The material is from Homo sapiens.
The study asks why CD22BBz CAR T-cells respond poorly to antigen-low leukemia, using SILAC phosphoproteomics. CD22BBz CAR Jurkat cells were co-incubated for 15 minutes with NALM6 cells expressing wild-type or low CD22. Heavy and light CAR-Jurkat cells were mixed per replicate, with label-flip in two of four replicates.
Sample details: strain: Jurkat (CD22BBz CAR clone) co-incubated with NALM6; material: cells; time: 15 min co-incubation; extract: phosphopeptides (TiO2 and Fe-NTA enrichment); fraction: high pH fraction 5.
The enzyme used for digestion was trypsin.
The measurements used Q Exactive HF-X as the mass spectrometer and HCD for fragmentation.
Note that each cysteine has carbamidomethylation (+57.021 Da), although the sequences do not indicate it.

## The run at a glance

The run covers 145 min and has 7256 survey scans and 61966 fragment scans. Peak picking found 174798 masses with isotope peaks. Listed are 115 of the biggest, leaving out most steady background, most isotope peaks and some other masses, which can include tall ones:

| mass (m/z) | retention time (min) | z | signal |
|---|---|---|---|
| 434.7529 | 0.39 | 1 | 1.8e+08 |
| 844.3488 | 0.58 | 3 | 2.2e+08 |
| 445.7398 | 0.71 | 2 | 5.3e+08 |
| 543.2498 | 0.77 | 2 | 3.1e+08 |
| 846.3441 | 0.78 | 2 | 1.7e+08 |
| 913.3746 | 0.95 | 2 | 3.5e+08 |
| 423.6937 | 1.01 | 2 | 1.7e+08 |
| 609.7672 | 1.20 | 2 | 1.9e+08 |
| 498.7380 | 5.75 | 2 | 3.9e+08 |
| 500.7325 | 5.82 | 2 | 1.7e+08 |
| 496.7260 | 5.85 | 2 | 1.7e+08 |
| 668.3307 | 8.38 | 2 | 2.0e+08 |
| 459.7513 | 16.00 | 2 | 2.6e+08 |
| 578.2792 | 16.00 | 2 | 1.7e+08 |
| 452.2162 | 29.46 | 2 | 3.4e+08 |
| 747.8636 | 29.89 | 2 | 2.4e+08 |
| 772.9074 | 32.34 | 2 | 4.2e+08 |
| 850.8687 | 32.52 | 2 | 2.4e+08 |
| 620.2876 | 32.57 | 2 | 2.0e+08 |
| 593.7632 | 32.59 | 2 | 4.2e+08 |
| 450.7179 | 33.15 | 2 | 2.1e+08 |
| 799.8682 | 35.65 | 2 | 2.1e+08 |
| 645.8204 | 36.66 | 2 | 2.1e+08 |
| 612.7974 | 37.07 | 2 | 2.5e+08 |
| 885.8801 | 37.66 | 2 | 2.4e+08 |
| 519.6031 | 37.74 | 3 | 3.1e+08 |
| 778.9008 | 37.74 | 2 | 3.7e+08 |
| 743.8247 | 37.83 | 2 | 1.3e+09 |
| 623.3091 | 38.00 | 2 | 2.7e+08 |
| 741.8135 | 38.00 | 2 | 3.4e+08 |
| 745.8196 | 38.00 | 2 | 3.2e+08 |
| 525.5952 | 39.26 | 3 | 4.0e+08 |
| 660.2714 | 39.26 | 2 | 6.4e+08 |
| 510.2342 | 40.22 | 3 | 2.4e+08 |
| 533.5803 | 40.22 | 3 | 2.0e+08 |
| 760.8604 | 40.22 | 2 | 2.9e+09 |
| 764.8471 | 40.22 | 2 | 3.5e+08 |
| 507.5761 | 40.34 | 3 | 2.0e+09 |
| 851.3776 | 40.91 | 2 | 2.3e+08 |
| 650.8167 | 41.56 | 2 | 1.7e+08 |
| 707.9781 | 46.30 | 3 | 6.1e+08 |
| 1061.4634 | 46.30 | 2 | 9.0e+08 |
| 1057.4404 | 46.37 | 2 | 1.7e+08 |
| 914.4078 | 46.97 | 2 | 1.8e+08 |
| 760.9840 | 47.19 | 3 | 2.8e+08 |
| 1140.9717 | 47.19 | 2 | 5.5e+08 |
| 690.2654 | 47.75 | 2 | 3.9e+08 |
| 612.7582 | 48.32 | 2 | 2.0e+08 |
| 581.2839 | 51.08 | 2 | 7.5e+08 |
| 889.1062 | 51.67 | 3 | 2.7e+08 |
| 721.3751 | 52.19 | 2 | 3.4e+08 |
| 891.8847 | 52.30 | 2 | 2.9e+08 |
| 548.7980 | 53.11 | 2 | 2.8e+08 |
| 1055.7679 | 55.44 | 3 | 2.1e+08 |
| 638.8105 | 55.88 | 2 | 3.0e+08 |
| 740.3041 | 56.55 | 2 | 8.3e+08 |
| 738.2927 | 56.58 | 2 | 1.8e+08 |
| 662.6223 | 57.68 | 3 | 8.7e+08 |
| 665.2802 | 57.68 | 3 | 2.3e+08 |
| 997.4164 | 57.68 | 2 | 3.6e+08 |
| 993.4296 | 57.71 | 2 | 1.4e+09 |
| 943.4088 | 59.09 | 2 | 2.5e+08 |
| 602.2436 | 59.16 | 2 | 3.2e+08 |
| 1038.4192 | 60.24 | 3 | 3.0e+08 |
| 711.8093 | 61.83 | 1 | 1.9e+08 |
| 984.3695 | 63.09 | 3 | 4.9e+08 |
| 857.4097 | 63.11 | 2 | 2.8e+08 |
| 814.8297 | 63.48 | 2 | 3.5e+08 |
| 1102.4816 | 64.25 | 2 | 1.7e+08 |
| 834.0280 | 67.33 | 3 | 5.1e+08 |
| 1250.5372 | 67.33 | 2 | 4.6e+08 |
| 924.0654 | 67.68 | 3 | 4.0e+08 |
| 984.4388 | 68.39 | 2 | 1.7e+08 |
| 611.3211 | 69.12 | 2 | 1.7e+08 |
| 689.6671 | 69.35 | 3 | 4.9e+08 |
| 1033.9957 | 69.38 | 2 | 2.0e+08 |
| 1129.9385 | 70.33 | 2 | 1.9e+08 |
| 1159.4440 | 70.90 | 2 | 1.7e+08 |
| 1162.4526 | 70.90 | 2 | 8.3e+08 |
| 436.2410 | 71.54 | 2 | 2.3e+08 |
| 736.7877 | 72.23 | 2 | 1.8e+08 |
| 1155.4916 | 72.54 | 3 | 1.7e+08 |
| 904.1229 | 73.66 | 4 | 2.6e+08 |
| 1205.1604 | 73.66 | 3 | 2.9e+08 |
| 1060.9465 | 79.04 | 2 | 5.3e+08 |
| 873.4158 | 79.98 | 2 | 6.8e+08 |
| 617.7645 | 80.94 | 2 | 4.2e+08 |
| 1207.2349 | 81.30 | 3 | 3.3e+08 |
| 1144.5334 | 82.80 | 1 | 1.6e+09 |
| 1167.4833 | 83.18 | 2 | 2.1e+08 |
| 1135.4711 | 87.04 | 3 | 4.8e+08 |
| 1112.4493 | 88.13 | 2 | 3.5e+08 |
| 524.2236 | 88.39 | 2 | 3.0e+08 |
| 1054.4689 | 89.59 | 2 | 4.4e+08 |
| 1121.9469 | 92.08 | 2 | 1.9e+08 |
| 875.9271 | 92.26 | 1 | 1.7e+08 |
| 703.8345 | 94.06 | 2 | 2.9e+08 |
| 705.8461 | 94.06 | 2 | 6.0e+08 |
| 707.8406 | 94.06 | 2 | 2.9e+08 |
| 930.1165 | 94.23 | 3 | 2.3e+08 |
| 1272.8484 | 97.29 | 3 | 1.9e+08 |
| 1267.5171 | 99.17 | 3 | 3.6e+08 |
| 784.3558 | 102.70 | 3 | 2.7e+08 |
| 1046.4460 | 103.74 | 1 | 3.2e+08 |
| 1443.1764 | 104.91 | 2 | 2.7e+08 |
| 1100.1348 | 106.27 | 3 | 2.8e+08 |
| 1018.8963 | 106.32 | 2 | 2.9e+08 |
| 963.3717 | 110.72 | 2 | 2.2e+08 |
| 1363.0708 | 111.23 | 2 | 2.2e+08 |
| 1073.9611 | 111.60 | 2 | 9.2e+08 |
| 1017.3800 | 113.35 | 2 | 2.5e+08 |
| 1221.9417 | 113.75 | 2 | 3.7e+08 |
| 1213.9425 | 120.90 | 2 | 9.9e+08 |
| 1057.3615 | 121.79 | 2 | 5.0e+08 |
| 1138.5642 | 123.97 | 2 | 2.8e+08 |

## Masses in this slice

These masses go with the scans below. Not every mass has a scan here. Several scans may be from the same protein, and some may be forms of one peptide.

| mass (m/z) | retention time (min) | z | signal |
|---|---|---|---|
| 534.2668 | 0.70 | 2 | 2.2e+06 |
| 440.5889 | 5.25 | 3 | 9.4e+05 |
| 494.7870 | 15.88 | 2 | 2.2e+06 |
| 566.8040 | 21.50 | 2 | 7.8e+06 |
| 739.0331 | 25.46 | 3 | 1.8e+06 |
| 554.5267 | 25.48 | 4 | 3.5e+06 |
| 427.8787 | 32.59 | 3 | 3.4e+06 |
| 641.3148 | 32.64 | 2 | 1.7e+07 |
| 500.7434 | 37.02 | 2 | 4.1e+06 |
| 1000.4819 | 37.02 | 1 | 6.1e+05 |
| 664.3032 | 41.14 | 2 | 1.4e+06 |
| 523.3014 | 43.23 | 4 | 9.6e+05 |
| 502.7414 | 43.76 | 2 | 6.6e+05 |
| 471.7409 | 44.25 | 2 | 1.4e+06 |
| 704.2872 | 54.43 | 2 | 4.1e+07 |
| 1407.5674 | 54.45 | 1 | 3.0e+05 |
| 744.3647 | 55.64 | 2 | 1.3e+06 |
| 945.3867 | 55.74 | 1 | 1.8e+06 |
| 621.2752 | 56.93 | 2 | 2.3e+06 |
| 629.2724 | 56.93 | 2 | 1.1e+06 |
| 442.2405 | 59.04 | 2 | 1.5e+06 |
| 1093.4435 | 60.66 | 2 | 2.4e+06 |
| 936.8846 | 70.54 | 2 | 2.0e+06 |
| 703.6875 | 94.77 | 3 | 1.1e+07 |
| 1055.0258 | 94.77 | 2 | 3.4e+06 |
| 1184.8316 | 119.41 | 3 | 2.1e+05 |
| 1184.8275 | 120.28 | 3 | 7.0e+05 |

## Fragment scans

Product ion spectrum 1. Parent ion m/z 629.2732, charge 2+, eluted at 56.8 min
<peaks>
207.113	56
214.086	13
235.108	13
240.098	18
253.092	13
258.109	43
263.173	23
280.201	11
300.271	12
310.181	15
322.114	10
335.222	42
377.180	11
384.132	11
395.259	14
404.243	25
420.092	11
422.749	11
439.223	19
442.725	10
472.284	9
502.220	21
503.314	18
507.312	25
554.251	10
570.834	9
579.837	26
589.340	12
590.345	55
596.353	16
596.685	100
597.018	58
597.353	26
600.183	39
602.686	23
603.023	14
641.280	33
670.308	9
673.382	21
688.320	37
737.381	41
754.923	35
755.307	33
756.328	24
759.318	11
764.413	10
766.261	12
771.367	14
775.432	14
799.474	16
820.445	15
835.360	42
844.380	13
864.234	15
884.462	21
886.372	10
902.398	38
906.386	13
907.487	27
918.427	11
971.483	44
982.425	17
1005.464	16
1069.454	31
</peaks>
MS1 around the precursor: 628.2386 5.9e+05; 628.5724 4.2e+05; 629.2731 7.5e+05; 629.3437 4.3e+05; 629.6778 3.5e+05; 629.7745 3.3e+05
Fragment annotation: b3-H2O at 258.109; y3 at 335.222; y4-H3PO4 at 404.243; y8-H3PO4^2 at 442.725; y4 at 502.220; y5-H3PO4 at 503.314; y6-H3PO4 at 590.345; y6-H2O at 670.308; y6 at 688.320; y7-H3PO4 at 737.381; b7 at 756.328; y7 at 835.360; y8-CH4SO at 918.427; y9-H3PO4 at 971.483; y8 at 982.425; y9 at 1069.454
Proposed peptide: STSFM[Oxidation]SVS[Phospho]PSK[Label:2H(4)]
Certainty: very strong, 98%
Not ruled out: none found
Source protein: DEP domain-containing mTOR-interacting protein (DEPTOR, Q8TB45)

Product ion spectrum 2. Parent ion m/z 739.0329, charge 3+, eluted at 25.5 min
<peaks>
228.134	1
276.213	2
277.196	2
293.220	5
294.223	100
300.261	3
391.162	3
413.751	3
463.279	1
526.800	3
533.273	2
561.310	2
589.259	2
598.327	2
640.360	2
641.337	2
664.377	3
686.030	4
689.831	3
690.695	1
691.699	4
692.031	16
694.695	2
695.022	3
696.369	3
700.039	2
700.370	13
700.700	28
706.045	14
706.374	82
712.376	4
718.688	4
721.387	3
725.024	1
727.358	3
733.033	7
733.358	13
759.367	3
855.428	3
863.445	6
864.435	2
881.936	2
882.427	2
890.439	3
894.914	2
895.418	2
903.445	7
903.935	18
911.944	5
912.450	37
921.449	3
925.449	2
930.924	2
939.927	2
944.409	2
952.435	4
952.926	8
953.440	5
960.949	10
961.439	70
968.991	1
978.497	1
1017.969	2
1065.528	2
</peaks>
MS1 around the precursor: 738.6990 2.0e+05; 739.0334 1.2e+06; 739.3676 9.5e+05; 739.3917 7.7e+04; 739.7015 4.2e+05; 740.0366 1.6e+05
Fragment annotation: y2-H2O at 276.213; y2-NH3 at 277.196; y2 at 294.223; y7^2 at 413.751; y9^2 at 526.800; b9-H3PO4^2 at 533.273; y10-H3PO4^2 at 561.310; y6 at 664.377; precursor-H3PO4^3 at 706.374; precursor-H2O^3 at 733.033; precursor-NH3^3 at 733.358; b15-H2O^2 at 894.914; b15-NH3^2 at 895.418; b15^2 at 903.935; b16-H3PO4^2 at 912.450; b16-H2O^2 at 952.435; b16-NH3^2 at 952.926; b16^2 at 961.439; b17-H3PO4^2 at 968.991; b8-H2O at 978.497; b17^2 at 1017.969; b9-H3PO4 at 1065.528
Proposed peptide: GYSSNYR[Label:13C(6)]R[Label:13C(6)]S[Phospho]PER[Label:13C(6)]PTGDLR[Label:13C(6)]
Certainty: moderate, 75%
Not ruled out: GYS[Phospho]SNYR[Label:13C(6)]R[Label:13C(6)]SPER[Label:13C(6)]PTGDLR[Label:13C(6)] [very weak, 10%]; GYSS[Phospho]NYR[Label:13C(6)]R[Label:13C(6)]SPER[Label:13C(6)]PTGDLR[Label:13C(6)] [very weak, 5%]
The peaks do not settle the modification site.
Source protein: Zinc finger CCCH domain-containing protein 13 (ZC3H13, Q5T200)

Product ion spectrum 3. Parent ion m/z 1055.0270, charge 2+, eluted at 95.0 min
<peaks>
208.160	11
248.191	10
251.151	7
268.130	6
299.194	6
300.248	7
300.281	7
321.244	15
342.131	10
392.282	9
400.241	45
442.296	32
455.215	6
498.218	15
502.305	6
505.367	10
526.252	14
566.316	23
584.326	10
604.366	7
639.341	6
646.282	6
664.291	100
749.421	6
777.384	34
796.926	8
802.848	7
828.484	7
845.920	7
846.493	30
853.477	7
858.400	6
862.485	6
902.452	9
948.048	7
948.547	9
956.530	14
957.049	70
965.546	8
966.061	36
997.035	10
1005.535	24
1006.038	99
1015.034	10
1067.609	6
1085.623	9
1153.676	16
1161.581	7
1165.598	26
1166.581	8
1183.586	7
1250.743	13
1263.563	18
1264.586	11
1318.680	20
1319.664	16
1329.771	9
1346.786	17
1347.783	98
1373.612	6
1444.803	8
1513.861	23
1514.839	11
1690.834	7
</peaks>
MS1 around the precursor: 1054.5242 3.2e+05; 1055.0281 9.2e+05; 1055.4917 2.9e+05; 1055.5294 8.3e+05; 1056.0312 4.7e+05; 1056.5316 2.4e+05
Fragment annotation: y2 at 208.160; b3-H2O at 299.194; y3 at 321.244; int(PED) at 342.131; y4 at 392.282; b4-H3PO4 at 400.241; int(IPED) at 455.215; b4 at 498.218; int(PPPPI) at 502.305; y5 at 505.367; int(PEDIA) at 526.252; int(PEDIAL) at 639.341; b6-H3PO4 at 664.291; b14^2 at 802.848; y8-H2O at 828.484; b16-H3PO4^2 at 845.920; y8 at 846.493; b8-H3PO4 at 858.400; precursor-H3PO4^2 at 1006.038; y11 at 1153.676; b11-H3PO4 at 1165.598; y12 at 1250.743; b11 at 1263.563; y13-H2O at 1329.771; y13 at 1347.783; y15-H3PO4 at 1513.861; b16-H3PO4 at 1690.834
Proposed peptide: GPR[Label:13C(6)]T[Phospho]PS[Phospho]PPPPIPEDIALGK[Label:2H(4)]
Certainty: very strong, 99%
Not ruled out: none found
Source protein: Zinc finger CCCH domain-containing protein 13 (ZC3H13, Q5T200)

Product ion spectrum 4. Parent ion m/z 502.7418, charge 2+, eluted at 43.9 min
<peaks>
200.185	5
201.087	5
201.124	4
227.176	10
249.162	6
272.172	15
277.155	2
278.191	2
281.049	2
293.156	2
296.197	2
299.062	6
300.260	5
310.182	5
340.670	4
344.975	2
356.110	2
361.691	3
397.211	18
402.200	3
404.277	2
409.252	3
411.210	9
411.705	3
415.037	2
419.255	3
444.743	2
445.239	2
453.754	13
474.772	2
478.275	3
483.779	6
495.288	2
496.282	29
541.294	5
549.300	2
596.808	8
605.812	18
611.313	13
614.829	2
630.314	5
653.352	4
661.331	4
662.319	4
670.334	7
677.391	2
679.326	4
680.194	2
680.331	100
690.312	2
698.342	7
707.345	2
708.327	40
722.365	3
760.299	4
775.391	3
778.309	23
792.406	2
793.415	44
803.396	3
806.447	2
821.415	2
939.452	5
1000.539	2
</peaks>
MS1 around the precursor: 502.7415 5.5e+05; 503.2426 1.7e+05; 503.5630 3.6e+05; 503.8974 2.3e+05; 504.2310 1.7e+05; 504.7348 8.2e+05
Fragment annotation: b2 at 227.176; y2-NH3 at 293.156; b3-H3PO4 at 296.197; y2 at 310.182; y6-H3PO4^2 at 340.670; y7-H3PO4^2 at 397.211; y3 at 409.252; precursor-H3PO4^2 at 453.754; y4-H2O at 478.275; y4 at 496.282; y5 at 611.313; y6-H3PO4 at 680.331; y6-H2O at 760.299; y6 at 778.309; y7-H3PO4 at 793.415
Proposed peptide: LIS[Phospho]DSVER[Label:13C(6)]
Certainty: very strong, 99%
Not ruled out: none found
Source protein: Zinc finger CCCH domain-containing protein 13 (ZC3H13, Q5T200)

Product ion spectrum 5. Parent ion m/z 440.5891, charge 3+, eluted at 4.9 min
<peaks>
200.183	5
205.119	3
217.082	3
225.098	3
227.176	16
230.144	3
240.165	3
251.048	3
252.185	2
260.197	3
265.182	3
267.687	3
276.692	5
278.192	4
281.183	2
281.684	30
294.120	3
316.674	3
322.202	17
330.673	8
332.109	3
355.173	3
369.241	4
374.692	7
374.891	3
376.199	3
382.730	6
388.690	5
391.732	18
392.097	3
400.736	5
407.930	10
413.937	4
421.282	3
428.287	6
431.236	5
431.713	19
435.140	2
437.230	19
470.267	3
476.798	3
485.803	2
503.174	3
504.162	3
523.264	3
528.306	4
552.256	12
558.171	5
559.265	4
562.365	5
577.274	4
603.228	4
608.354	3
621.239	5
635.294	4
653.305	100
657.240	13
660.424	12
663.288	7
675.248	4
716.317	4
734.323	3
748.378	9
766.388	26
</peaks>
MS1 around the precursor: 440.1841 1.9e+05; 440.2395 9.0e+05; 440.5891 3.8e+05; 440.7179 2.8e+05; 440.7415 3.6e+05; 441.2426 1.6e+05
Fragment annotation: b4^2 at 240.165; y2 at 252.185; b5-H3PO4^2 at 281.684; y6-NH3^2 at 322.202; b5^2 at 330.673; precursor-H3PO4^3 at 407.930; b9-H3PO4^2 at 485.803; b5-H3PO4 at 562.365; y6 at 660.424
Proposed peptide: R[Label:13C(6)]GPR[Label:13C(6)]T[Phospho]PPITTK[Label:2H(4)]
Certainty: very weak, 25%
Not ruled out: none found
Source protein: Zinc finger CCCH domain-containing protein 13 (ZC3H13, Q5T200), if the peptide is right

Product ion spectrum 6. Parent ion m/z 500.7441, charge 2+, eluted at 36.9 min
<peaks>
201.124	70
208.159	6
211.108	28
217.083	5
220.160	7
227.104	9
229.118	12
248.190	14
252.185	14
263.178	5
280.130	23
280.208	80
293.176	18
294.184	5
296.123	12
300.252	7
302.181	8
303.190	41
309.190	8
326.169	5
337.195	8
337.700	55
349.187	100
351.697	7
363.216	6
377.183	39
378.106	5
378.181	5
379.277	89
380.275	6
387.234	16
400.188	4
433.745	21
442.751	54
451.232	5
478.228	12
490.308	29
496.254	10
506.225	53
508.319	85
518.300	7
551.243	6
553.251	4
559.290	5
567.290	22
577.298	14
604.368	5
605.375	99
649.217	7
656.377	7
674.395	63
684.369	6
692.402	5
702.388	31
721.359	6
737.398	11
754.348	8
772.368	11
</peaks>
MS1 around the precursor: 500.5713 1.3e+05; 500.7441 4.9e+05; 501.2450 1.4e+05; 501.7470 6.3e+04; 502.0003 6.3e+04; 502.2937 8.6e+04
Fragment annotation: a2 at 201.124; b2-H2O at 211.108; int(PE) at 227.104; b2 at 229.118; y2-NH3 at 263.178; y2 at 280.208; y5-H2O^2 at 294.184; y5^2 at 303.190; int(PEV) at 326.169; y6-H3PO4^2 at 337.700; b3-H2O at 378.106; y3 at 379.277; y7-H3PO4^2 at 387.234; y4-H2O at 490.308; y4 at 508.319; y5 at 605.375; y6-H3PO4 at 674.395; y6 at 772.368
Proposed peptide: EVS[Phospho]PEVVR[Label:13C(6)]
Certainty: very strong, 99%
Not ruled out: none found
Source protein: Zinc finger CCCH domain-containing protein 13 (ZC3H13, Q5T200)

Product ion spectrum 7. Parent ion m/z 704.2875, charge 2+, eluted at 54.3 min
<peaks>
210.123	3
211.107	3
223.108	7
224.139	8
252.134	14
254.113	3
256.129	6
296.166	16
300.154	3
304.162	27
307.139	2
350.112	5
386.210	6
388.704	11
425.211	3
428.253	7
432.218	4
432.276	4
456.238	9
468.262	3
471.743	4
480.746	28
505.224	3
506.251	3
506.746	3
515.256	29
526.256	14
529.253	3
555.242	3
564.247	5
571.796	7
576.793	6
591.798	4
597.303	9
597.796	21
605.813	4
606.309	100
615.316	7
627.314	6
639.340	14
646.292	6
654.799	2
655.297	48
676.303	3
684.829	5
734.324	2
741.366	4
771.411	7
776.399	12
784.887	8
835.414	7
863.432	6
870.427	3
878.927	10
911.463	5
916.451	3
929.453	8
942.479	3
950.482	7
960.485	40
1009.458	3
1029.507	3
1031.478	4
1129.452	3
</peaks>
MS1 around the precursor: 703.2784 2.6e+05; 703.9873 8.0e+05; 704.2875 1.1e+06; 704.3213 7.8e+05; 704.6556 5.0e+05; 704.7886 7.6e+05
Fragment annotation: y2 at 296.166; b3-H3PO4 at 350.112; y6^2 at 388.704; y3 at 425.211; y7^2 at 432.218; y8-H2O^2 at 471.743; y8^2 at 480.746; y9-H3PO4^2 at 515.256; y4 at 526.256; y9-H2O^2 at 555.242; y9^2 at 564.247; y10-H3PO4^2 at 571.796; y5 at 639.340; precursor-H3PO4^2 at 655.297; y6 at 776.399; y7 at 863.432; y8-H2O at 942.479; y8 at 960.485; y9-H3PO4 at 1029.507; b10-H3PO4 at 1129.452
Proposed peptide: S[Phospho]LS[Phospho]PSHLTEDR[Label:13C(6)]
Certainty: very strong, 99%
Not ruled out: none found
Source protein: Zinc finger CCCH domain-containing protein 13 (ZC3H13, Q5T200)

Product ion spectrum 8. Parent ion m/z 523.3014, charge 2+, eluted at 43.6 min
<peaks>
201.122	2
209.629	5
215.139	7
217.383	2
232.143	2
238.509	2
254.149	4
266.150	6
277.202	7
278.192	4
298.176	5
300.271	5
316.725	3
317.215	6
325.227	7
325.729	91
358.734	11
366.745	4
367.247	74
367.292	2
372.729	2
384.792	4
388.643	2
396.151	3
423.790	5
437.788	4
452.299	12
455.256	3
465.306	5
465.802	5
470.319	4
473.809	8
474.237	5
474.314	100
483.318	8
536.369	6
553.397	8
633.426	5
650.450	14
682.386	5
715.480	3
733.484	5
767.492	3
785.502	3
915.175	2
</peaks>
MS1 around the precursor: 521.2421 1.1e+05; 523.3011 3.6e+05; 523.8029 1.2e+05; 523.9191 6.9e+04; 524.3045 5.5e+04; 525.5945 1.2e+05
Fragment annotation: b2 at 215.139; y4^2 at 277.202; b3-H3PO4 at 298.176; y5-NH3^2 at 317.215; y5^2 at 325.729; y6-H3PO4^2 at 367.247; b3 at 396.151; y7-H3PO4^2 at 423.790; int(PPLR[Label:13C(6)]) at 470.319; precursor-H3PO4^2 at 474.314; y4-NH3 at 536.369; y4 at 553.397; y5-NH3 at 633.426; y5 at 650.450; y6-H3PO4 at 733.484; b7-H3PO4 at 767.492
Proposed peptide: TLT[Phospho]PPLR[Label:13C(6)]R[Label:13C(6)]
Certainty: very strong, 99%
Not ruled out: none found
Source protein: Zinc finger CCCH domain-containing protein 13 (ZC3H13, Q5T200)

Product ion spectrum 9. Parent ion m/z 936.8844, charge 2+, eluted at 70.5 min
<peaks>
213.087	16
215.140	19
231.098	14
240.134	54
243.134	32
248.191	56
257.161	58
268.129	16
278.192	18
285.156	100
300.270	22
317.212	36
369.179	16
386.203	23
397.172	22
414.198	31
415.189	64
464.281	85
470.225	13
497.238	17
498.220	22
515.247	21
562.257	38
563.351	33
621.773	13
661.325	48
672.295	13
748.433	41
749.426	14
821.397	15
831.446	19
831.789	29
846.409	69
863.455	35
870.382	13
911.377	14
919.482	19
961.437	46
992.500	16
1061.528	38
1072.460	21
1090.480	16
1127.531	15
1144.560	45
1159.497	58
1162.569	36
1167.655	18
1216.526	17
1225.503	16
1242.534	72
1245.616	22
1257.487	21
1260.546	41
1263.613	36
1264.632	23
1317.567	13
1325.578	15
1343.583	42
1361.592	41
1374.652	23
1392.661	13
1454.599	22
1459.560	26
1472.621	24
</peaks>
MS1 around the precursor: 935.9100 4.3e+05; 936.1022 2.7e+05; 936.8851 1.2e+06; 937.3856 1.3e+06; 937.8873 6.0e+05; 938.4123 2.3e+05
Fragment annotation: int(ET-H2O) at 213.087; int(IE-CO) at 215.140; int(ET) at 231.098; int(IE) at 243.134; y2 at 248.191; a3 at 257.161; b3-NH3 at 268.129; b3 at 285.156; y3-H3PO4 at 317.212; a4 at 386.203; b4-NH3 at 397.172; b4 at 414.198; y3 at 415.189; y4-H3PO4 at 464.281; b5-H2O at 497.238; b5-NH3 at 498.220; b5 at 515.247; y4 at 562.257; y5-H3PO4 at 563.351; y5 at 661.325; y7-H3PO4 at 748.433; y7 at 846.409; y8-H3PO4 at 863.455; y8 at 961.437; y9-H3PO4 at 992.500; y9-H2O at 1072.460; y9 at 1090.480; y10-H3PO4 at 1159.497; y10 at 1257.487; y11-H3PO4 at 1260.546; y12-H3PO4 at 1361.592; y12 at 1459.560
Proposed peptide: GNIETTS[Phospho]EDGQVFS[Phospho]PK[Label:2H(4)]
Certainty: strong, 95%
Not ruled out: none found
Source protein: Zinc finger CCCH domain-containing protein 13 (ZC3H13, Q5T200)

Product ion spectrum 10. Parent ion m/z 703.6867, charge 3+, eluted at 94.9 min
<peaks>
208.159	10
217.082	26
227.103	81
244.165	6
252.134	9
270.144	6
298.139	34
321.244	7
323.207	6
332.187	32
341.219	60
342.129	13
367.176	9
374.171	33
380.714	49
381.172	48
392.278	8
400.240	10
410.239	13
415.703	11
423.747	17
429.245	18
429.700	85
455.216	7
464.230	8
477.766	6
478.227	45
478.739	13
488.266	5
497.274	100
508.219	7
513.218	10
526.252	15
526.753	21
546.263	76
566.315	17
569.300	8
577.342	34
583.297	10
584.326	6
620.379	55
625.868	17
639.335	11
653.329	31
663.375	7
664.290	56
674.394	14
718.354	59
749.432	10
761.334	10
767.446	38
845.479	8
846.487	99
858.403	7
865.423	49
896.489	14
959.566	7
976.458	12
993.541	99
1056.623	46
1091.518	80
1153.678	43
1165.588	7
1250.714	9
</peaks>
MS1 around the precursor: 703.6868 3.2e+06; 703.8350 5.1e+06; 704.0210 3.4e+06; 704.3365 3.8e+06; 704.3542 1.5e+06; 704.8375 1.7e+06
Same neutral mass as scan 3, at another charge and at about the same time. The peaks in common include that scan's y2, y3, y4, y8 and y11.
Fragment annotation: y2 at 208.159; b5^2 at 298.139; y3 at 321.244; int(PED) at 342.129; b7-H3PO4^2 at 381.172; y4 at 392.278; b4-H3PO4 at 400.240; y8^2 at 423.747; b8-H3PO4^2 at 429.700; int(IPED) at 455.216; b9-H3PO4^2 at 478.227; int(PEDIA) at 526.252; b10-H3PO4^2 at 526.753; y11^2 at 577.342; b11-H3PO4^2 at 583.297; y12^2 at 625.868; int(PEDIAL) at 639.335; b6-H3PO4 at 664.290; y13^2 at 674.394; y7 at 749.432; y8 at 846.487; b8-H3PO4 at 858.403; y9 at 959.566; y10 at 1056.623; y11 at 1153.678; b11-H3PO4 at 1165.588
Proposed peptide: GPR[Label:13C(6)]T[Phospho]PS[Phospho]PPPPIPEDIALGK[Label:2H(4)]
Certainty: very strong, 99%
Not ruled out: none found
Source protein: Zinc finger CCCH domain-containing protein 13 (ZC3H13, Q5T200)

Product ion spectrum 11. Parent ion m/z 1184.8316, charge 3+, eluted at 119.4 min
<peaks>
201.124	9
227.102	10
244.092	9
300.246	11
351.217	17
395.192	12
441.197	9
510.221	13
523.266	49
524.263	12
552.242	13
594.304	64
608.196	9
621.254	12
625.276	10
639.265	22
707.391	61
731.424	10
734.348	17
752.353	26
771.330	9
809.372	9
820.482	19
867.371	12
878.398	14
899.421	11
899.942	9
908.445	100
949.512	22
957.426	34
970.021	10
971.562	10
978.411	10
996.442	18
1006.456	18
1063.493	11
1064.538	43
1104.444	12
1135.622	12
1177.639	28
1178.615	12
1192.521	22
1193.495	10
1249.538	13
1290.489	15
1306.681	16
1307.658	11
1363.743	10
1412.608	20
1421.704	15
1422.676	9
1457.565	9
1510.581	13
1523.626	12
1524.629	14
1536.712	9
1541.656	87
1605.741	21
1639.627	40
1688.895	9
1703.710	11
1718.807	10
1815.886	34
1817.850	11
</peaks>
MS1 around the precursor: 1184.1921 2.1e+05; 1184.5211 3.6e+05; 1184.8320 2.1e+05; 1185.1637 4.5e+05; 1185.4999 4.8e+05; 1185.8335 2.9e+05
Fragment annotation: a2 at 201.124; int(EP) at 227.102; int(GEG) at 244.092; y3 at 351.217; y5 at 523.266; y10-NH3^2 at 524.263; b5 at 552.242; y6 at 594.304; int(PIS[Phospho]DD) at 608.196; b6-H2O at 621.254; b14-H3PO4^2 at 625.276; b6 at 639.265; y7 at 707.391; b7-H2O at 734.348; b7 at 752.353; b16-H3PO4^2 at 771.330; b8 at 809.372; y8 at 820.482; b9-H3PO4 at 878.398; y17-H3PO4^2 at 908.445; y9 at 949.512; y17^2 at 957.426; b11-H3PO4 at 1006.456; b12-H3PO4 at 1063.493; y10 at 1064.538; b11 at 1104.444; y11 at 1177.639; b13-H3PO4 at 1192.521; b14-H3PO4 at 1249.538; b13 at 1290.489; y12 at 1306.681; b15-H3PO4 at 1412.608; y13 at 1421.704; b15 at 1510.581; y14 at 1536.712; b16-H3PO4 at 1541.656; y15-H3PO4 at 1605.741; b16 at 1639.627; y15 at 1703.710; y16-H3PO4 at 1718.807; y17-H3PO4 at 1815.886
Proposed peptide: LDDAHSLGS[Phospho]GAGEGYEPIS[Phospho]DDELDEILAGDAEK[Label:2H(4)]
Certainty: very strong, 99%
Not ruled out: none found
Source protein: Zinc finger CCCH domain-containing protein 13 (ZC3H13, Q5T200)

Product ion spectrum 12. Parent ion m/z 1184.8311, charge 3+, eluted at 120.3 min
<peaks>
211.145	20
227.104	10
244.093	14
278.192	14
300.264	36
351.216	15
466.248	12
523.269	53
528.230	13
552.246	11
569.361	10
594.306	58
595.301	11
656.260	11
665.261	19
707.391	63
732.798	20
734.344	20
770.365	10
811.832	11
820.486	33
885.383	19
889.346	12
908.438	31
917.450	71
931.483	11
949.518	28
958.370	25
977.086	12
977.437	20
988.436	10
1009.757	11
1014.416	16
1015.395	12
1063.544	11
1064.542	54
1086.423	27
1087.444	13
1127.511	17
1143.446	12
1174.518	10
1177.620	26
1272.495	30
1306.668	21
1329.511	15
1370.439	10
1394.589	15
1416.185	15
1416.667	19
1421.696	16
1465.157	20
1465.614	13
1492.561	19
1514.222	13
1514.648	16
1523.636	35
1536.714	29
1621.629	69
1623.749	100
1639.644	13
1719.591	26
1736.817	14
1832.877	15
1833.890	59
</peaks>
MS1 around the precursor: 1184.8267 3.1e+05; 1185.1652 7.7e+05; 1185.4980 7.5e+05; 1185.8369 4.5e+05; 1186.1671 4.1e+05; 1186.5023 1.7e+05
The same precursor as scan 11. A modification may sit on another residue here, which would move the fragments between the two sites. The peaks in common include that scan's y7, y8, y9, y10, y11, y12, y13 and y14.
Fragment annotation: int(PI) at 211.145; int(EP) at 227.104; int(GEG) at 244.093; y3 at 351.216; y4 at 466.248; y5 at 523.269; int(PISDD) at 528.230; b5 at 552.246; y6 at 594.306; b14-H3PO4^2 at 665.261; y7 at 707.391; b7-H3PO4 at 734.344; y8 at 820.486; b8 at 889.346; y17-H2O^2 at 908.438; y17^2 at 917.450; y9 at 949.518; b9-H3PO4 at 958.370; b10-H3PO4 at 1015.395; y10 at 1064.542; b11-H3PO4 at 1086.423; b12-H3PO4 at 1143.446; y11 at 1177.620; b13-H3PO4 at 1272.495; y12 at 1306.668; b14-H3PO4 at 1329.511; b13 at 1370.439; y13 at 1421.696; b15-H3PO4 at 1492.561; y14 at 1536.714; b16-H3PO4 at 1621.629; y15 at 1623.749; b16 at 1719.591; y16 at 1736.817; y17 at 1833.890
Proposed peptide: LDDAHS[Phospho]LGS[Phospho]GAGEGYEPISDDELDEILAGDAEK[Label:2H(4)]
Certainty: very strong, 99%
Not ruled out: none found
Source protein: Zinc finger CCCH domain-containing protein 13 (ZC3H13, Q5T200)

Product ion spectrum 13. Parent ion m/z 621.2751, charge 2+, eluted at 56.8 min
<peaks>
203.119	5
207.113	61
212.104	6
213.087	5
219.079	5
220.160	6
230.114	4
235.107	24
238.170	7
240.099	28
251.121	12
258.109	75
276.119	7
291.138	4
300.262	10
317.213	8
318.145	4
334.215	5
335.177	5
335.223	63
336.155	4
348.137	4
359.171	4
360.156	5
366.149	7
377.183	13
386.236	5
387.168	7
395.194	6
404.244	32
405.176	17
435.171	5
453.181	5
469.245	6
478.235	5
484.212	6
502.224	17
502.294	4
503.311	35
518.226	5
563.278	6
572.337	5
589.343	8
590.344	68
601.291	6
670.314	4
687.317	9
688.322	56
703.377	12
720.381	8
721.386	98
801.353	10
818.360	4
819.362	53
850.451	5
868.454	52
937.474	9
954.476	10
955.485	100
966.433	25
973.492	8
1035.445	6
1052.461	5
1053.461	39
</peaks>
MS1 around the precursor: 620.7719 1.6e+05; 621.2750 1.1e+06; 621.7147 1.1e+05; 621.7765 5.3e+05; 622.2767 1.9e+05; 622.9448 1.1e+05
Compared with scan 1, this peptide measures about 16.00 Da lighter. Recurring here: that scan's y3, y4 and y6. Moved by the same mass: scan 1's y7 to 819.362, y8 to 966.433, y9 to 1053.461.
Fragment annotation: int(SF-CO) at 207.113; int(MS) at 219.079; y2-H2O at 220.160; int(SF) at 235.107; y2 at 238.170; b3-H2O at 258.109; b3 at 276.119; y3-H2O at 317.213; y3 at 335.223; y6-NH3^2 at 336.155; int(SFM-H2O) at 348.137; int(SFM) at 366.149; y4-H3PO4 at 404.244; b4-H2O at 405.176; int(SFMS) at 453.181; y4-H2O at 484.212; y4 at 502.224; y5-H3PO4 at 503.311; y9-H2O^2 at 518.226; y6-H3PO4 at 590.344; y5 at 601.291; y6-H2O at 670.314; y6 at 688.322; y7-H3PO4 at 721.386; y7-H2O at 801.353; y7 at 819.362; y8-H3PO4 at 868.454; y9-H3PO4 at 955.485; y8 at 966.433; y9-H2O at 1035.445; y9 at 1053.461
Proposed peptide: STSFMSVS[Phospho]PSK[Label:2H(4)]
Certainty: moderate, 80%
Not ruled out: STSFMSVSPS[Phospho]K[Label:2H(4)] [very weak, 15%]
The peaks do not settle the modification site.
Source protein: DEP domain-containing mTOR-interacting protein (DEPTOR, Q8TB45)

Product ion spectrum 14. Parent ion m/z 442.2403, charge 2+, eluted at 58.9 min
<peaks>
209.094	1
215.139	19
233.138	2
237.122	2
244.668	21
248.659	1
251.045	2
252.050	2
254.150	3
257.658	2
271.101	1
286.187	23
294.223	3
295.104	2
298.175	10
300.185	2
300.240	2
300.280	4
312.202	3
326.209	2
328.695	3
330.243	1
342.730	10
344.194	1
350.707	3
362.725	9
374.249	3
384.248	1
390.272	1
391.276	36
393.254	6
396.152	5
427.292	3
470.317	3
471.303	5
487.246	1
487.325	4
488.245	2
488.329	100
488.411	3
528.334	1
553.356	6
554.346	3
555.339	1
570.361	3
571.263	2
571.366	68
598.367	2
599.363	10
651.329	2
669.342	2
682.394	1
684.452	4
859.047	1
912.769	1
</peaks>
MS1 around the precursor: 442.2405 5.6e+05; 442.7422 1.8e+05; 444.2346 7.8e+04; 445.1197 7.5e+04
Against scan 8, this peptide measures about 162.12 Da lighter. The peaks in common include that scan's b2 and b3. Moved by the same mass, divided by the ion's charge: that scan's y4 to 391.276 (y3 here), y5 to 488.329 (y4 here), y5^2 to 244.668 (y4^2 here).
Fragment annotation: b2 at 215.139; y4^2 at 244.668; y5-H3PO4^2 at 286.187; y2 at 294.223; int(LT[Phospho]) at 295.104; b3-H3PO4 at 298.175; y6-H3PO4^2 at 342.730; y3-NH3 at 374.249; y3 at 391.276; precursor-H3PO4^2 at 393.254; b3 at 396.152; y4-H2O at 470.317; y4-NH3 at 471.303; y4 at 488.329; y5-H3PO4 at 571.366; y5-H2O at 651.329; y5 at 669.342; y6-H3PO4 at 684.452
Proposed peptide: TLT[Phospho]PPLR[Label:13C(6)]
Certainty: very strong, 99%
Not ruled out: none found
Source protein: Zinc finger CCCH domain-containing protein 13 (ZC3H13, Q5T200)

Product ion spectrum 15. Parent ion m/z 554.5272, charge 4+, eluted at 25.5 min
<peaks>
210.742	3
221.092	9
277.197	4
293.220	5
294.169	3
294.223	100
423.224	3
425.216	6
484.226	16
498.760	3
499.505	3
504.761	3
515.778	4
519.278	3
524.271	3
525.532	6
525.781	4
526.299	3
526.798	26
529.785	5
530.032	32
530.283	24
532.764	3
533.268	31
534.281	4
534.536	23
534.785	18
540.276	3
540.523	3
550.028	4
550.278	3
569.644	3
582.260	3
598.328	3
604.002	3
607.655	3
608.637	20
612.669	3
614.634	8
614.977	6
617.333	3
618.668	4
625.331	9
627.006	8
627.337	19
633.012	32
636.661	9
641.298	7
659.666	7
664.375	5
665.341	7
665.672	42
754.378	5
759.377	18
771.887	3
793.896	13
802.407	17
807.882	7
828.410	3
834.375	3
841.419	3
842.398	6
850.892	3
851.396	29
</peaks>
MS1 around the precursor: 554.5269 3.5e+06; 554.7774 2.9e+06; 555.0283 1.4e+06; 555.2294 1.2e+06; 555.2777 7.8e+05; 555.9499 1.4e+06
Fragment annotation: b2 at 221.092; y2-NH3 at 277.197; y2 at 294.223; b8^2 at 498.760; y16^4 at 499.505; y9^2 at 526.798; precursor-H3PO4^4 at 530.032; precursor-H3PO4^4+i at 530.283; b9-H3PO4^2 at 533.268; y17^4 at 540.276; y17^4+i at 540.523; precursor-H2O^4 at 550.028; precursor-NH3^4 at 550.278; y13^3 at 569.644; b9^2 at 582.260; y14^3 at 607.655; y15^3 at 636.661; b16^3 at 641.298; y6 at 664.375; y16^3 at 665.672; b7 at 834.375
Proposed peptide: GYSSNYR[Label:13C(6)]R[Label:13C(6)]S[Phospho]PER[Label:13C(6)]PTGDLR[Label:13C(6)]
Certainty: strong, 90%
Not ruled out: none found
Source protein: Zinc finger CCCH domain-containing protein 13 (ZC3H13, Q5T200)

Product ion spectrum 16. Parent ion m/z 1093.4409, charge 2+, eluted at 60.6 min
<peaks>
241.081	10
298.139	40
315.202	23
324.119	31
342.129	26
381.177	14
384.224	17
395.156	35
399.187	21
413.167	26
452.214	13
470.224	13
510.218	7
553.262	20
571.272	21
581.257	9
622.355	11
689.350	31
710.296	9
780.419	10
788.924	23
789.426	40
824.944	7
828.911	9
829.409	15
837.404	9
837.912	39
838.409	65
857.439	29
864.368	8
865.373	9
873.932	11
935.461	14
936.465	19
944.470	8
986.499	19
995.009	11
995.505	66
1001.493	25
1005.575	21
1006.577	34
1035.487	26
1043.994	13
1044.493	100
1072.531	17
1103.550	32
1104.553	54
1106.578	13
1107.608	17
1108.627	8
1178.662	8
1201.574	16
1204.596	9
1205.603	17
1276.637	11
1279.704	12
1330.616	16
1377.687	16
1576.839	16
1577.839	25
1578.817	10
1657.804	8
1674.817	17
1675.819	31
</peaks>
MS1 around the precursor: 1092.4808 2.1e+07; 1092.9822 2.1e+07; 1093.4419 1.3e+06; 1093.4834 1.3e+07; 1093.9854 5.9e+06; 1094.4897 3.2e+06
Fragment annotation: y6 at 689.350; y8 at 857.439; y9 at 944.470; y10 at 1001.493; y11 at 1072.531; y12 at 1201.574; y13 at 1330.616
Proposed peptide: S[Phospho]EDEDSLEEAGSPAPGPCPR[Label:13C(6)]
Certainty: strong, 85%
Not ruled out: SEDEDS[Phospho]LEEAGSPAPGPCPR[Label:13C(6)] [very weak, 5%]
The peaks do not settle the modification site.
Source protein: Kelch domain-containing protein 4 (KLHDC4, Q8TBB5)

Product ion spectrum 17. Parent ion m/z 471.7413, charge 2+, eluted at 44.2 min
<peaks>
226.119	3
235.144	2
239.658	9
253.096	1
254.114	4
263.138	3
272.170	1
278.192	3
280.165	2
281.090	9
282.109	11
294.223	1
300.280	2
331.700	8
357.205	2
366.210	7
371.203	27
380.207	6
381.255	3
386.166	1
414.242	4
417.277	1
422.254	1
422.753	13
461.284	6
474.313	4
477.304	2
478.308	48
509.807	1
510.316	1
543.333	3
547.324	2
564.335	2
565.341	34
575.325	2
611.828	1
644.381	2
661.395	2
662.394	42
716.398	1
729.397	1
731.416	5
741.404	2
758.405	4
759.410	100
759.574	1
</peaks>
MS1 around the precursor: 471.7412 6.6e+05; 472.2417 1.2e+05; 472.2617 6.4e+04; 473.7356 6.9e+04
Fragment annotation: y4^2 at 239.658; a2 at 253.096; b3-H3PO4 at 280.165; b2 at 281.090; y2 at 294.223; y6^2 at 331.700; y7-H3PO4^2 at 366.210; y3 at 381.255; precursor-H3PO4^2 at 422.753; y4-NH3 at 461.284; y4 at 478.308; y5-H2O at 547.324; y5 at 565.341; y6-H2O at 644.381; y6 at 662.394; y7-H3PO4 at 731.416
Proposed peptide: LS[Phospho]PSPSLR[Label:13C(6)]
Certainty: very strong, 99%
Not ruled out: none found
Source protein: Zinc finger CCCH domain-containing protein 13 (ZC3H13, Q5T200)

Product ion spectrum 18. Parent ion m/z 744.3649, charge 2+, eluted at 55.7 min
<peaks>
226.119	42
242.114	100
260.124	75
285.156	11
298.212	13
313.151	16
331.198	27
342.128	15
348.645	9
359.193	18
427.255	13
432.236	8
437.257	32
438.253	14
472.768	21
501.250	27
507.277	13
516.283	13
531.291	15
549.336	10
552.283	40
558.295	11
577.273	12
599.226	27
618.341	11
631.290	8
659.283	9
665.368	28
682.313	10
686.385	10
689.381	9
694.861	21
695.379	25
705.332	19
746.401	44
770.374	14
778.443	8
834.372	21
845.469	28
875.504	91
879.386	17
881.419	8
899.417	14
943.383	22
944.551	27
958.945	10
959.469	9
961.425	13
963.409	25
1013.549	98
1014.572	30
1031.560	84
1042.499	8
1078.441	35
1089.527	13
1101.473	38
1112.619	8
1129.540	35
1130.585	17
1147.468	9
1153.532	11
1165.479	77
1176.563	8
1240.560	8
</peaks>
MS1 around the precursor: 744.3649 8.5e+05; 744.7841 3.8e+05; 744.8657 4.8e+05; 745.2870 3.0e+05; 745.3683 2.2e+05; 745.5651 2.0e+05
Fragment annotation: b3-H2O at 242.114; b3 at 260.124; a4 at 331.198; b4 at 359.193; y3 at 437.257; y7^2 at 438.253; y8-H3PO4^2 at 472.768; y9-H3PO4^2 at 516.283; y4 at 552.283; y5 at 665.368; precursor-H3PO4^2 at 695.379; y7 at 875.504; y9-H3PO4 at 1031.560; y8 at 1042.499; y9 at 1129.540
Proposed peptide: TSAVSS[Phospho]PLLDQQR[Label:13C(6)]
Certainty: very strong, 99%
Not ruled out: none found
Source protein: Zinc finger CCCH domain-containing protein 13 (ZC3H13, Q5T200)

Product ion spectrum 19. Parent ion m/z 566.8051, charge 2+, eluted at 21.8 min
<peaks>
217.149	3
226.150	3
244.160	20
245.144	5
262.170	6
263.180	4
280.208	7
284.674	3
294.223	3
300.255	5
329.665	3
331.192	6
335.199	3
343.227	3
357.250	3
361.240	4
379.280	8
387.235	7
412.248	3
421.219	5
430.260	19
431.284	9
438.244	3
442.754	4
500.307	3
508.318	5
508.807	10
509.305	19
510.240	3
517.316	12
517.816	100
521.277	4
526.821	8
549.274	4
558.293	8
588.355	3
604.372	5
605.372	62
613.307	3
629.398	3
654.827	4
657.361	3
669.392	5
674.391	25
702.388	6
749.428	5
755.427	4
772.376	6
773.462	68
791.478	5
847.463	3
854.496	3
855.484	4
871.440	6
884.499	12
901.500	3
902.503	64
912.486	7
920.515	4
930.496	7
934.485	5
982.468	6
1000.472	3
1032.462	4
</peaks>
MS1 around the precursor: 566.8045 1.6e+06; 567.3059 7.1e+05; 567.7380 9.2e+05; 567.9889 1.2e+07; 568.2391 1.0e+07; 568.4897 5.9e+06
Relative to scan 6, the neutral mass is about 132.12 Da heavier. The peaks in common include scan 6's y2, y3, y4, y5 and y6. Shifted by that mass: scan 6's b2 to 361.240 (b3 here).
Fragment annotation: b2-H2O at 244.160; b2-NH3 at 245.144; b2 at 262.170; y2-NH3 at 263.180; y2 at 280.208; b3-H2O at 343.227; b3 at 361.240; y3 at 379.280; y7-H3PO4^2 at 387.235; b4-H3PO4 at 430.260; y4 at 508.318; precursor-H3PO4^2 at 517.816; precursor-NH3^2 at 558.293; y5-NH3 at 588.355; y5 at 605.372; y6-H3PO4 at 674.391; b7-H3PO4 at 755.427; y6 at 772.376; y7-H3PO4 at 773.462; b8-H3PO4 at 854.496; y7 at 871.440; y8-H3PO4 at 902.503; y8-H2O at 982.468; y8 at 1000.472
Proposed peptide: K[Label:2H(4)]EVS[Phospho]PEVVR[Label:13C(6)]
Certainty: very strong, 99%
Not ruled out: none found
Source protein: Zinc finger CCCH domain-containing protein 13 (ZC3H13, Q5T200)

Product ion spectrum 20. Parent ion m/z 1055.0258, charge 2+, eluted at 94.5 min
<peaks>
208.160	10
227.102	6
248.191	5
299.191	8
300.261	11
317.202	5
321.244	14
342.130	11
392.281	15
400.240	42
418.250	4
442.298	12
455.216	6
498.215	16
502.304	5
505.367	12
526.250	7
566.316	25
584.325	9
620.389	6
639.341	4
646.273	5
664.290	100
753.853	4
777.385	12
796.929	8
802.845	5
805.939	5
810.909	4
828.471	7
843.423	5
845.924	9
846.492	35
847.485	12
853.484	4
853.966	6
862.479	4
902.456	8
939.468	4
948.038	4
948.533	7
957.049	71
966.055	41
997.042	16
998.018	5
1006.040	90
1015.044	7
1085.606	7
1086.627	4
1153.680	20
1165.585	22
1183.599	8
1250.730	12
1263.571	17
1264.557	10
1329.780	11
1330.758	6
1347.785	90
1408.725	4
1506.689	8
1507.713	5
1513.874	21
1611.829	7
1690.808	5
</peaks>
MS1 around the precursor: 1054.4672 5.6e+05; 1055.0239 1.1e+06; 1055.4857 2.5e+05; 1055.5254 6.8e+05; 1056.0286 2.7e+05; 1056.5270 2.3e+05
The same neutral mass as scan 10, in a different charge state and at about the same time. Recurring here: that scan's y2, y3, y4, y8 and y11.
Fragment annotation: y2 at 208.160; int(PE) at 227.102; b3-H2O at 299.191; b3 at 317.202; y3 at 321.244; int(PED) at 342.130; y4 at 392.281; b4-H3PO4 at 400.240; int(IPED) at 455.216; b4 at 498.215; int(PPPPI) at 502.304; y5 at 505.367; int(PEDIA) at 526.250; y6 at 620.389; b6-H3PO4 at 664.290; b14-H3PO4^2 at 753.853; b14^2 at 802.845; y8-H2O at 828.471; b16-H3PO4^2 at 845.924; y8 at 846.492; b17-H3PO4^2 at 902.456; precursor-H3PO4^2 at 1006.040; y11 at 1153.680; b11-H3PO4 at 1165.585; y12 at 1250.730; b11 at 1263.571; y13-H2O at 1329.780; y13-NH3 at 1330.758; y13 at 1347.785; b14-H3PO4 at 1506.689; y15-H3PO4 at 1513.874; y15 at 1611.829; b16-H3PO4 at 1690.808
Proposed peptide: GPR[Label:13C(6)]T[Phospho]PS[Phospho]PPPPIPEDIALGK[Label:2H(4)]
Certainty: very strong, 99%
Not ruled out: none found
Source protein: Zinc finger CCCH domain-containing protein 13 (ZC3H13, Q5T200)

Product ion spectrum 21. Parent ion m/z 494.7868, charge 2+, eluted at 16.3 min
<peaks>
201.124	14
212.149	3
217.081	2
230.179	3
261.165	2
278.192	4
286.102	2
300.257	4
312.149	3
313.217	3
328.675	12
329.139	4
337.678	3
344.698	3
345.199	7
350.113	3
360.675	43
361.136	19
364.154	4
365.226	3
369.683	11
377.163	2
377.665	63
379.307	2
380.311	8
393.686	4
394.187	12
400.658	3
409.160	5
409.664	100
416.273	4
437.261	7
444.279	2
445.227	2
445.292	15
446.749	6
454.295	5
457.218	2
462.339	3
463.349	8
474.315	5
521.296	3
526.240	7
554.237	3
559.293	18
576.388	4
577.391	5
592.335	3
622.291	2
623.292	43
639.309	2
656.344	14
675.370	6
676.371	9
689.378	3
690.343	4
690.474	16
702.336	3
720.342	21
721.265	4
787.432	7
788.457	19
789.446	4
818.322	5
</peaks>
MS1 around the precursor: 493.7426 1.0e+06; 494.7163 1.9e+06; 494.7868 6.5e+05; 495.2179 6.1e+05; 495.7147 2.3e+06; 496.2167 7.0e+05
Fragment annotation: no ion series assigned
Proposed peptide: not identified

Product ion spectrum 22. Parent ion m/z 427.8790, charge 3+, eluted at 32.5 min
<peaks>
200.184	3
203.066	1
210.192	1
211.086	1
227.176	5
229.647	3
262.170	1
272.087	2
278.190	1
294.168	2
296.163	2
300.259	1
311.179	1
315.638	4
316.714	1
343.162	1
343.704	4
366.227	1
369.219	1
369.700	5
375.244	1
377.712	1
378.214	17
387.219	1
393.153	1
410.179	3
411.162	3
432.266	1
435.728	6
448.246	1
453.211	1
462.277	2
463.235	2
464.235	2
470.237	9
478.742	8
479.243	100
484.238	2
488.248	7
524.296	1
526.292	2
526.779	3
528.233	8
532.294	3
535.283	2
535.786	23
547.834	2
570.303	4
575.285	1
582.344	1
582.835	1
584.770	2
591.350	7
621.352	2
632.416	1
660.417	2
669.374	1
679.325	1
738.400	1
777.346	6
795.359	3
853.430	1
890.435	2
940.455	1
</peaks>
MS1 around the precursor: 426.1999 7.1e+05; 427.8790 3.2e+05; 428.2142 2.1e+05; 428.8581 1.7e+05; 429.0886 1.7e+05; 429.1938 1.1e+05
Fragment annotation: int(SD) at 203.066; b2 at 227.176; y3^2 at 229.647; y4^2 at 294.168; y2 at 296.163; y5^2 at 343.704; y6-H3PO4^2 at 378.214; y7-H3PO4^2 at 435.728; y8-H3PO4^2 at 479.243; y8^2 at 528.233; y9-H3PO4^2 at 535.786; y4-NH3 at 570.303; y9^2 at 584.770; y5-NH3 at 669.374
Proposed peptide: LISDS[Phospho]VER[Label:13C(6)]DR[Label:13C(6)]
Certainty: strong, 95%
Not ruled out: none found
Source protein: Zinc finger CCCH domain-containing protein 13 (ZC3H13, Q5T200)

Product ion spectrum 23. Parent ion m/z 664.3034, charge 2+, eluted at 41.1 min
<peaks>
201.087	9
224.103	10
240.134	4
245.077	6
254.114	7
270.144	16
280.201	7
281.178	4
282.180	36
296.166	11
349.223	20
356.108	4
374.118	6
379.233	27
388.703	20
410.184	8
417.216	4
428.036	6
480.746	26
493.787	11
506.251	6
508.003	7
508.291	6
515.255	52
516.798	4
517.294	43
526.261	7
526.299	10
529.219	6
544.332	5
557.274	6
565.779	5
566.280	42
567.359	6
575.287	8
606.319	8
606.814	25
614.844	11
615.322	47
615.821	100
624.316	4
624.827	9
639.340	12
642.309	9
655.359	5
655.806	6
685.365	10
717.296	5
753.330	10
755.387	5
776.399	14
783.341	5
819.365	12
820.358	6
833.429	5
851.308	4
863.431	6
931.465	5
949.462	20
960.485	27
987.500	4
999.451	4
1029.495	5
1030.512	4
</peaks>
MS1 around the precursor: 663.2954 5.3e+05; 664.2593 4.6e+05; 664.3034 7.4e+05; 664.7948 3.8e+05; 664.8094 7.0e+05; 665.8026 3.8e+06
Relative to scan 7, the neutral mass is about 79.97 Da lighter. Recurring here: that scan's y2, y4, y5, y6, y6^2, y7, y8 and y8^2.
Fragment annotation: b3-H3PO4 at 270.144; y2 at 296.166; y6^2 at 388.703; y8^2 at 480.746; y9-H3PO4^2 at 515.255; y4 at 526.261; y5 at 639.340; y6 at 776.399; y7 at 863.431; y8 at 960.485
Proposed peptide: SLS[Phospho]PSHLTEDR[Label:13C(6)]
Certainty: strong, 95%
Not ruled out: none found
Source protein: Zinc finger CCCH domain-containing protein 13 (ZC3H13, Q5T200)

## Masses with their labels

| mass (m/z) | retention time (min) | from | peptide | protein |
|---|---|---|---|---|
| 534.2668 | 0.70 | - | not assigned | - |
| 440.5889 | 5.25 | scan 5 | R[Label:13C(6)]GPR[Label:13C(6)]T[Phospho]PPITTK[Label:2H(4)] (only a guess) | ZC3H13, if the peptide is right |
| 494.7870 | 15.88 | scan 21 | not assigned | - |
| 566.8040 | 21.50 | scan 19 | K[Label:2H(4)]EVS[Phospho]PEVVR[Label:13C(6)] | ZC3H13 |
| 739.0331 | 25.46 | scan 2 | GYSSNYR[Label:13C(6)]R[Label:13C(6)]S[Phospho]PER[Label:13C(6)]PTGDLR[Label:13C(6)] (site uncertain) | ZC3H13 |
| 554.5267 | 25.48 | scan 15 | GYSSNYR[Label:13C(6)]R[Label:13C(6)]S[Phospho]PER[Label:13C(6)]PTGDLR[Label:13C(6)] | ZC3H13 |
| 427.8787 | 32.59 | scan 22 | LISDS[Phospho]VER[Label:13C(6)]DR[Label:13C(6)] | ZC3H13 |
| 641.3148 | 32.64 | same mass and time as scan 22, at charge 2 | LISDS[Phospho]VER[Label:13C(6)]DR[Label:13C(6)] | ZC3H13 |
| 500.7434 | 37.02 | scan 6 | EVS[Phospho]PEVVR[Label:13C(6)] | ZC3H13 |
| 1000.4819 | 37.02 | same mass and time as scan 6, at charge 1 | EVS[Phospho]PEVVR[Label:13C(6)] | ZC3H13 |
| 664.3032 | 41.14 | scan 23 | SLS[Phospho]PSHLTEDR[Label:13C(6)] | ZC3H13 |
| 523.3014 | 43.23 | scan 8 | TLT[Phospho]PPLR[Label:13C(6)]R[Label:13C(6)] | ZC3H13 |
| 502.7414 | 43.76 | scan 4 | LIS[Phospho]DSVER[Label:13C(6)] | ZC3H13 |
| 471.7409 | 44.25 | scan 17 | LS[Phospho]PSPSLR[Label:13C(6)] | ZC3H13 |
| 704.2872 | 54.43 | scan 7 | S[Phospho]LS[Phospho]PSHLTEDR[Label:13C(6)] | ZC3H13 |
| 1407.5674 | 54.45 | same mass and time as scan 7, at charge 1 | S[Phospho]LS[Phospho]PSHLTEDR[Label:13C(6)] | ZC3H13 |
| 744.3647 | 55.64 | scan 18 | TSAVSS[Phospho]PLLDQQR[Label:13C(6)] | ZC3H13 |
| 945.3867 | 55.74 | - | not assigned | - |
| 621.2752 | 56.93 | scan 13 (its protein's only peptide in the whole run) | STSFMSVS[Phospho]PSK[Label:2H(4)] (site uncertain) | DEPTOR (rests on one peptide) |
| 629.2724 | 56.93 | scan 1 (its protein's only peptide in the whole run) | STSFM[Oxidation]SVS[Phospho]PSK[Label:2H(4)] | DEPTOR (rests on one peptide) |
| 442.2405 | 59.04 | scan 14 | TLT[Phospho]PPLR[Label:13C(6)] | ZC3H13 |
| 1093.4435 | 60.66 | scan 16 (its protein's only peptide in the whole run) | S[Phospho]EDEDSLEEAGSPAPGPCPR[Label:13C(6)] (site uncertain) | KLHDC4 (rests on one peptide) |
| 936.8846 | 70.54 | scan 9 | GNIETTS[Phospho]EDGQVFS[Phospho]PK[Label:2H(4)] | ZC3H13 |
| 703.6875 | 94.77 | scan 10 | GPR[Label:13C(6)]T[Phospho]PS[Phospho]PPPPIPEDIALGK[Label:2H(4)] | ZC3H13 |
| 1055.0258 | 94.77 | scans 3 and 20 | GPR[Label:13C(6)]T[Phospho]PS[Phospho]PPPPIPEDIALGK[Label:2H(4)] | ZC3H13 |
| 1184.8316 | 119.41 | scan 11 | LDDAHSLGS[Phospho]GAGEGYEPIS[Phospho]DDELDEILAGDAEK[Label:2H(4)] | ZC3H13 |
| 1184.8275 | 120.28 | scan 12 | LDDAHS[Phospho]LGS[Phospho]GAGEGYEPISDDELDEILAGDAEK[Label:2H(4)] | ZC3H13 |

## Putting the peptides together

- Scans 2, 3, 4, 6, 7, 8, 9, 10, 11, 12, 14, 15, 17, 18, 19, 20, 22 and 23: 13 peptides of Zinc finger CCCH domain-containing protein 13 (ZC3H13, Q5T200). These scans cover residues 69-86, 195-203, 206-213, 237-249, 260-278, 362-369, 875-885, 980-995, 1362-1371 and 1447-1479 of its 1668 residues. Scan 5 may belong here too.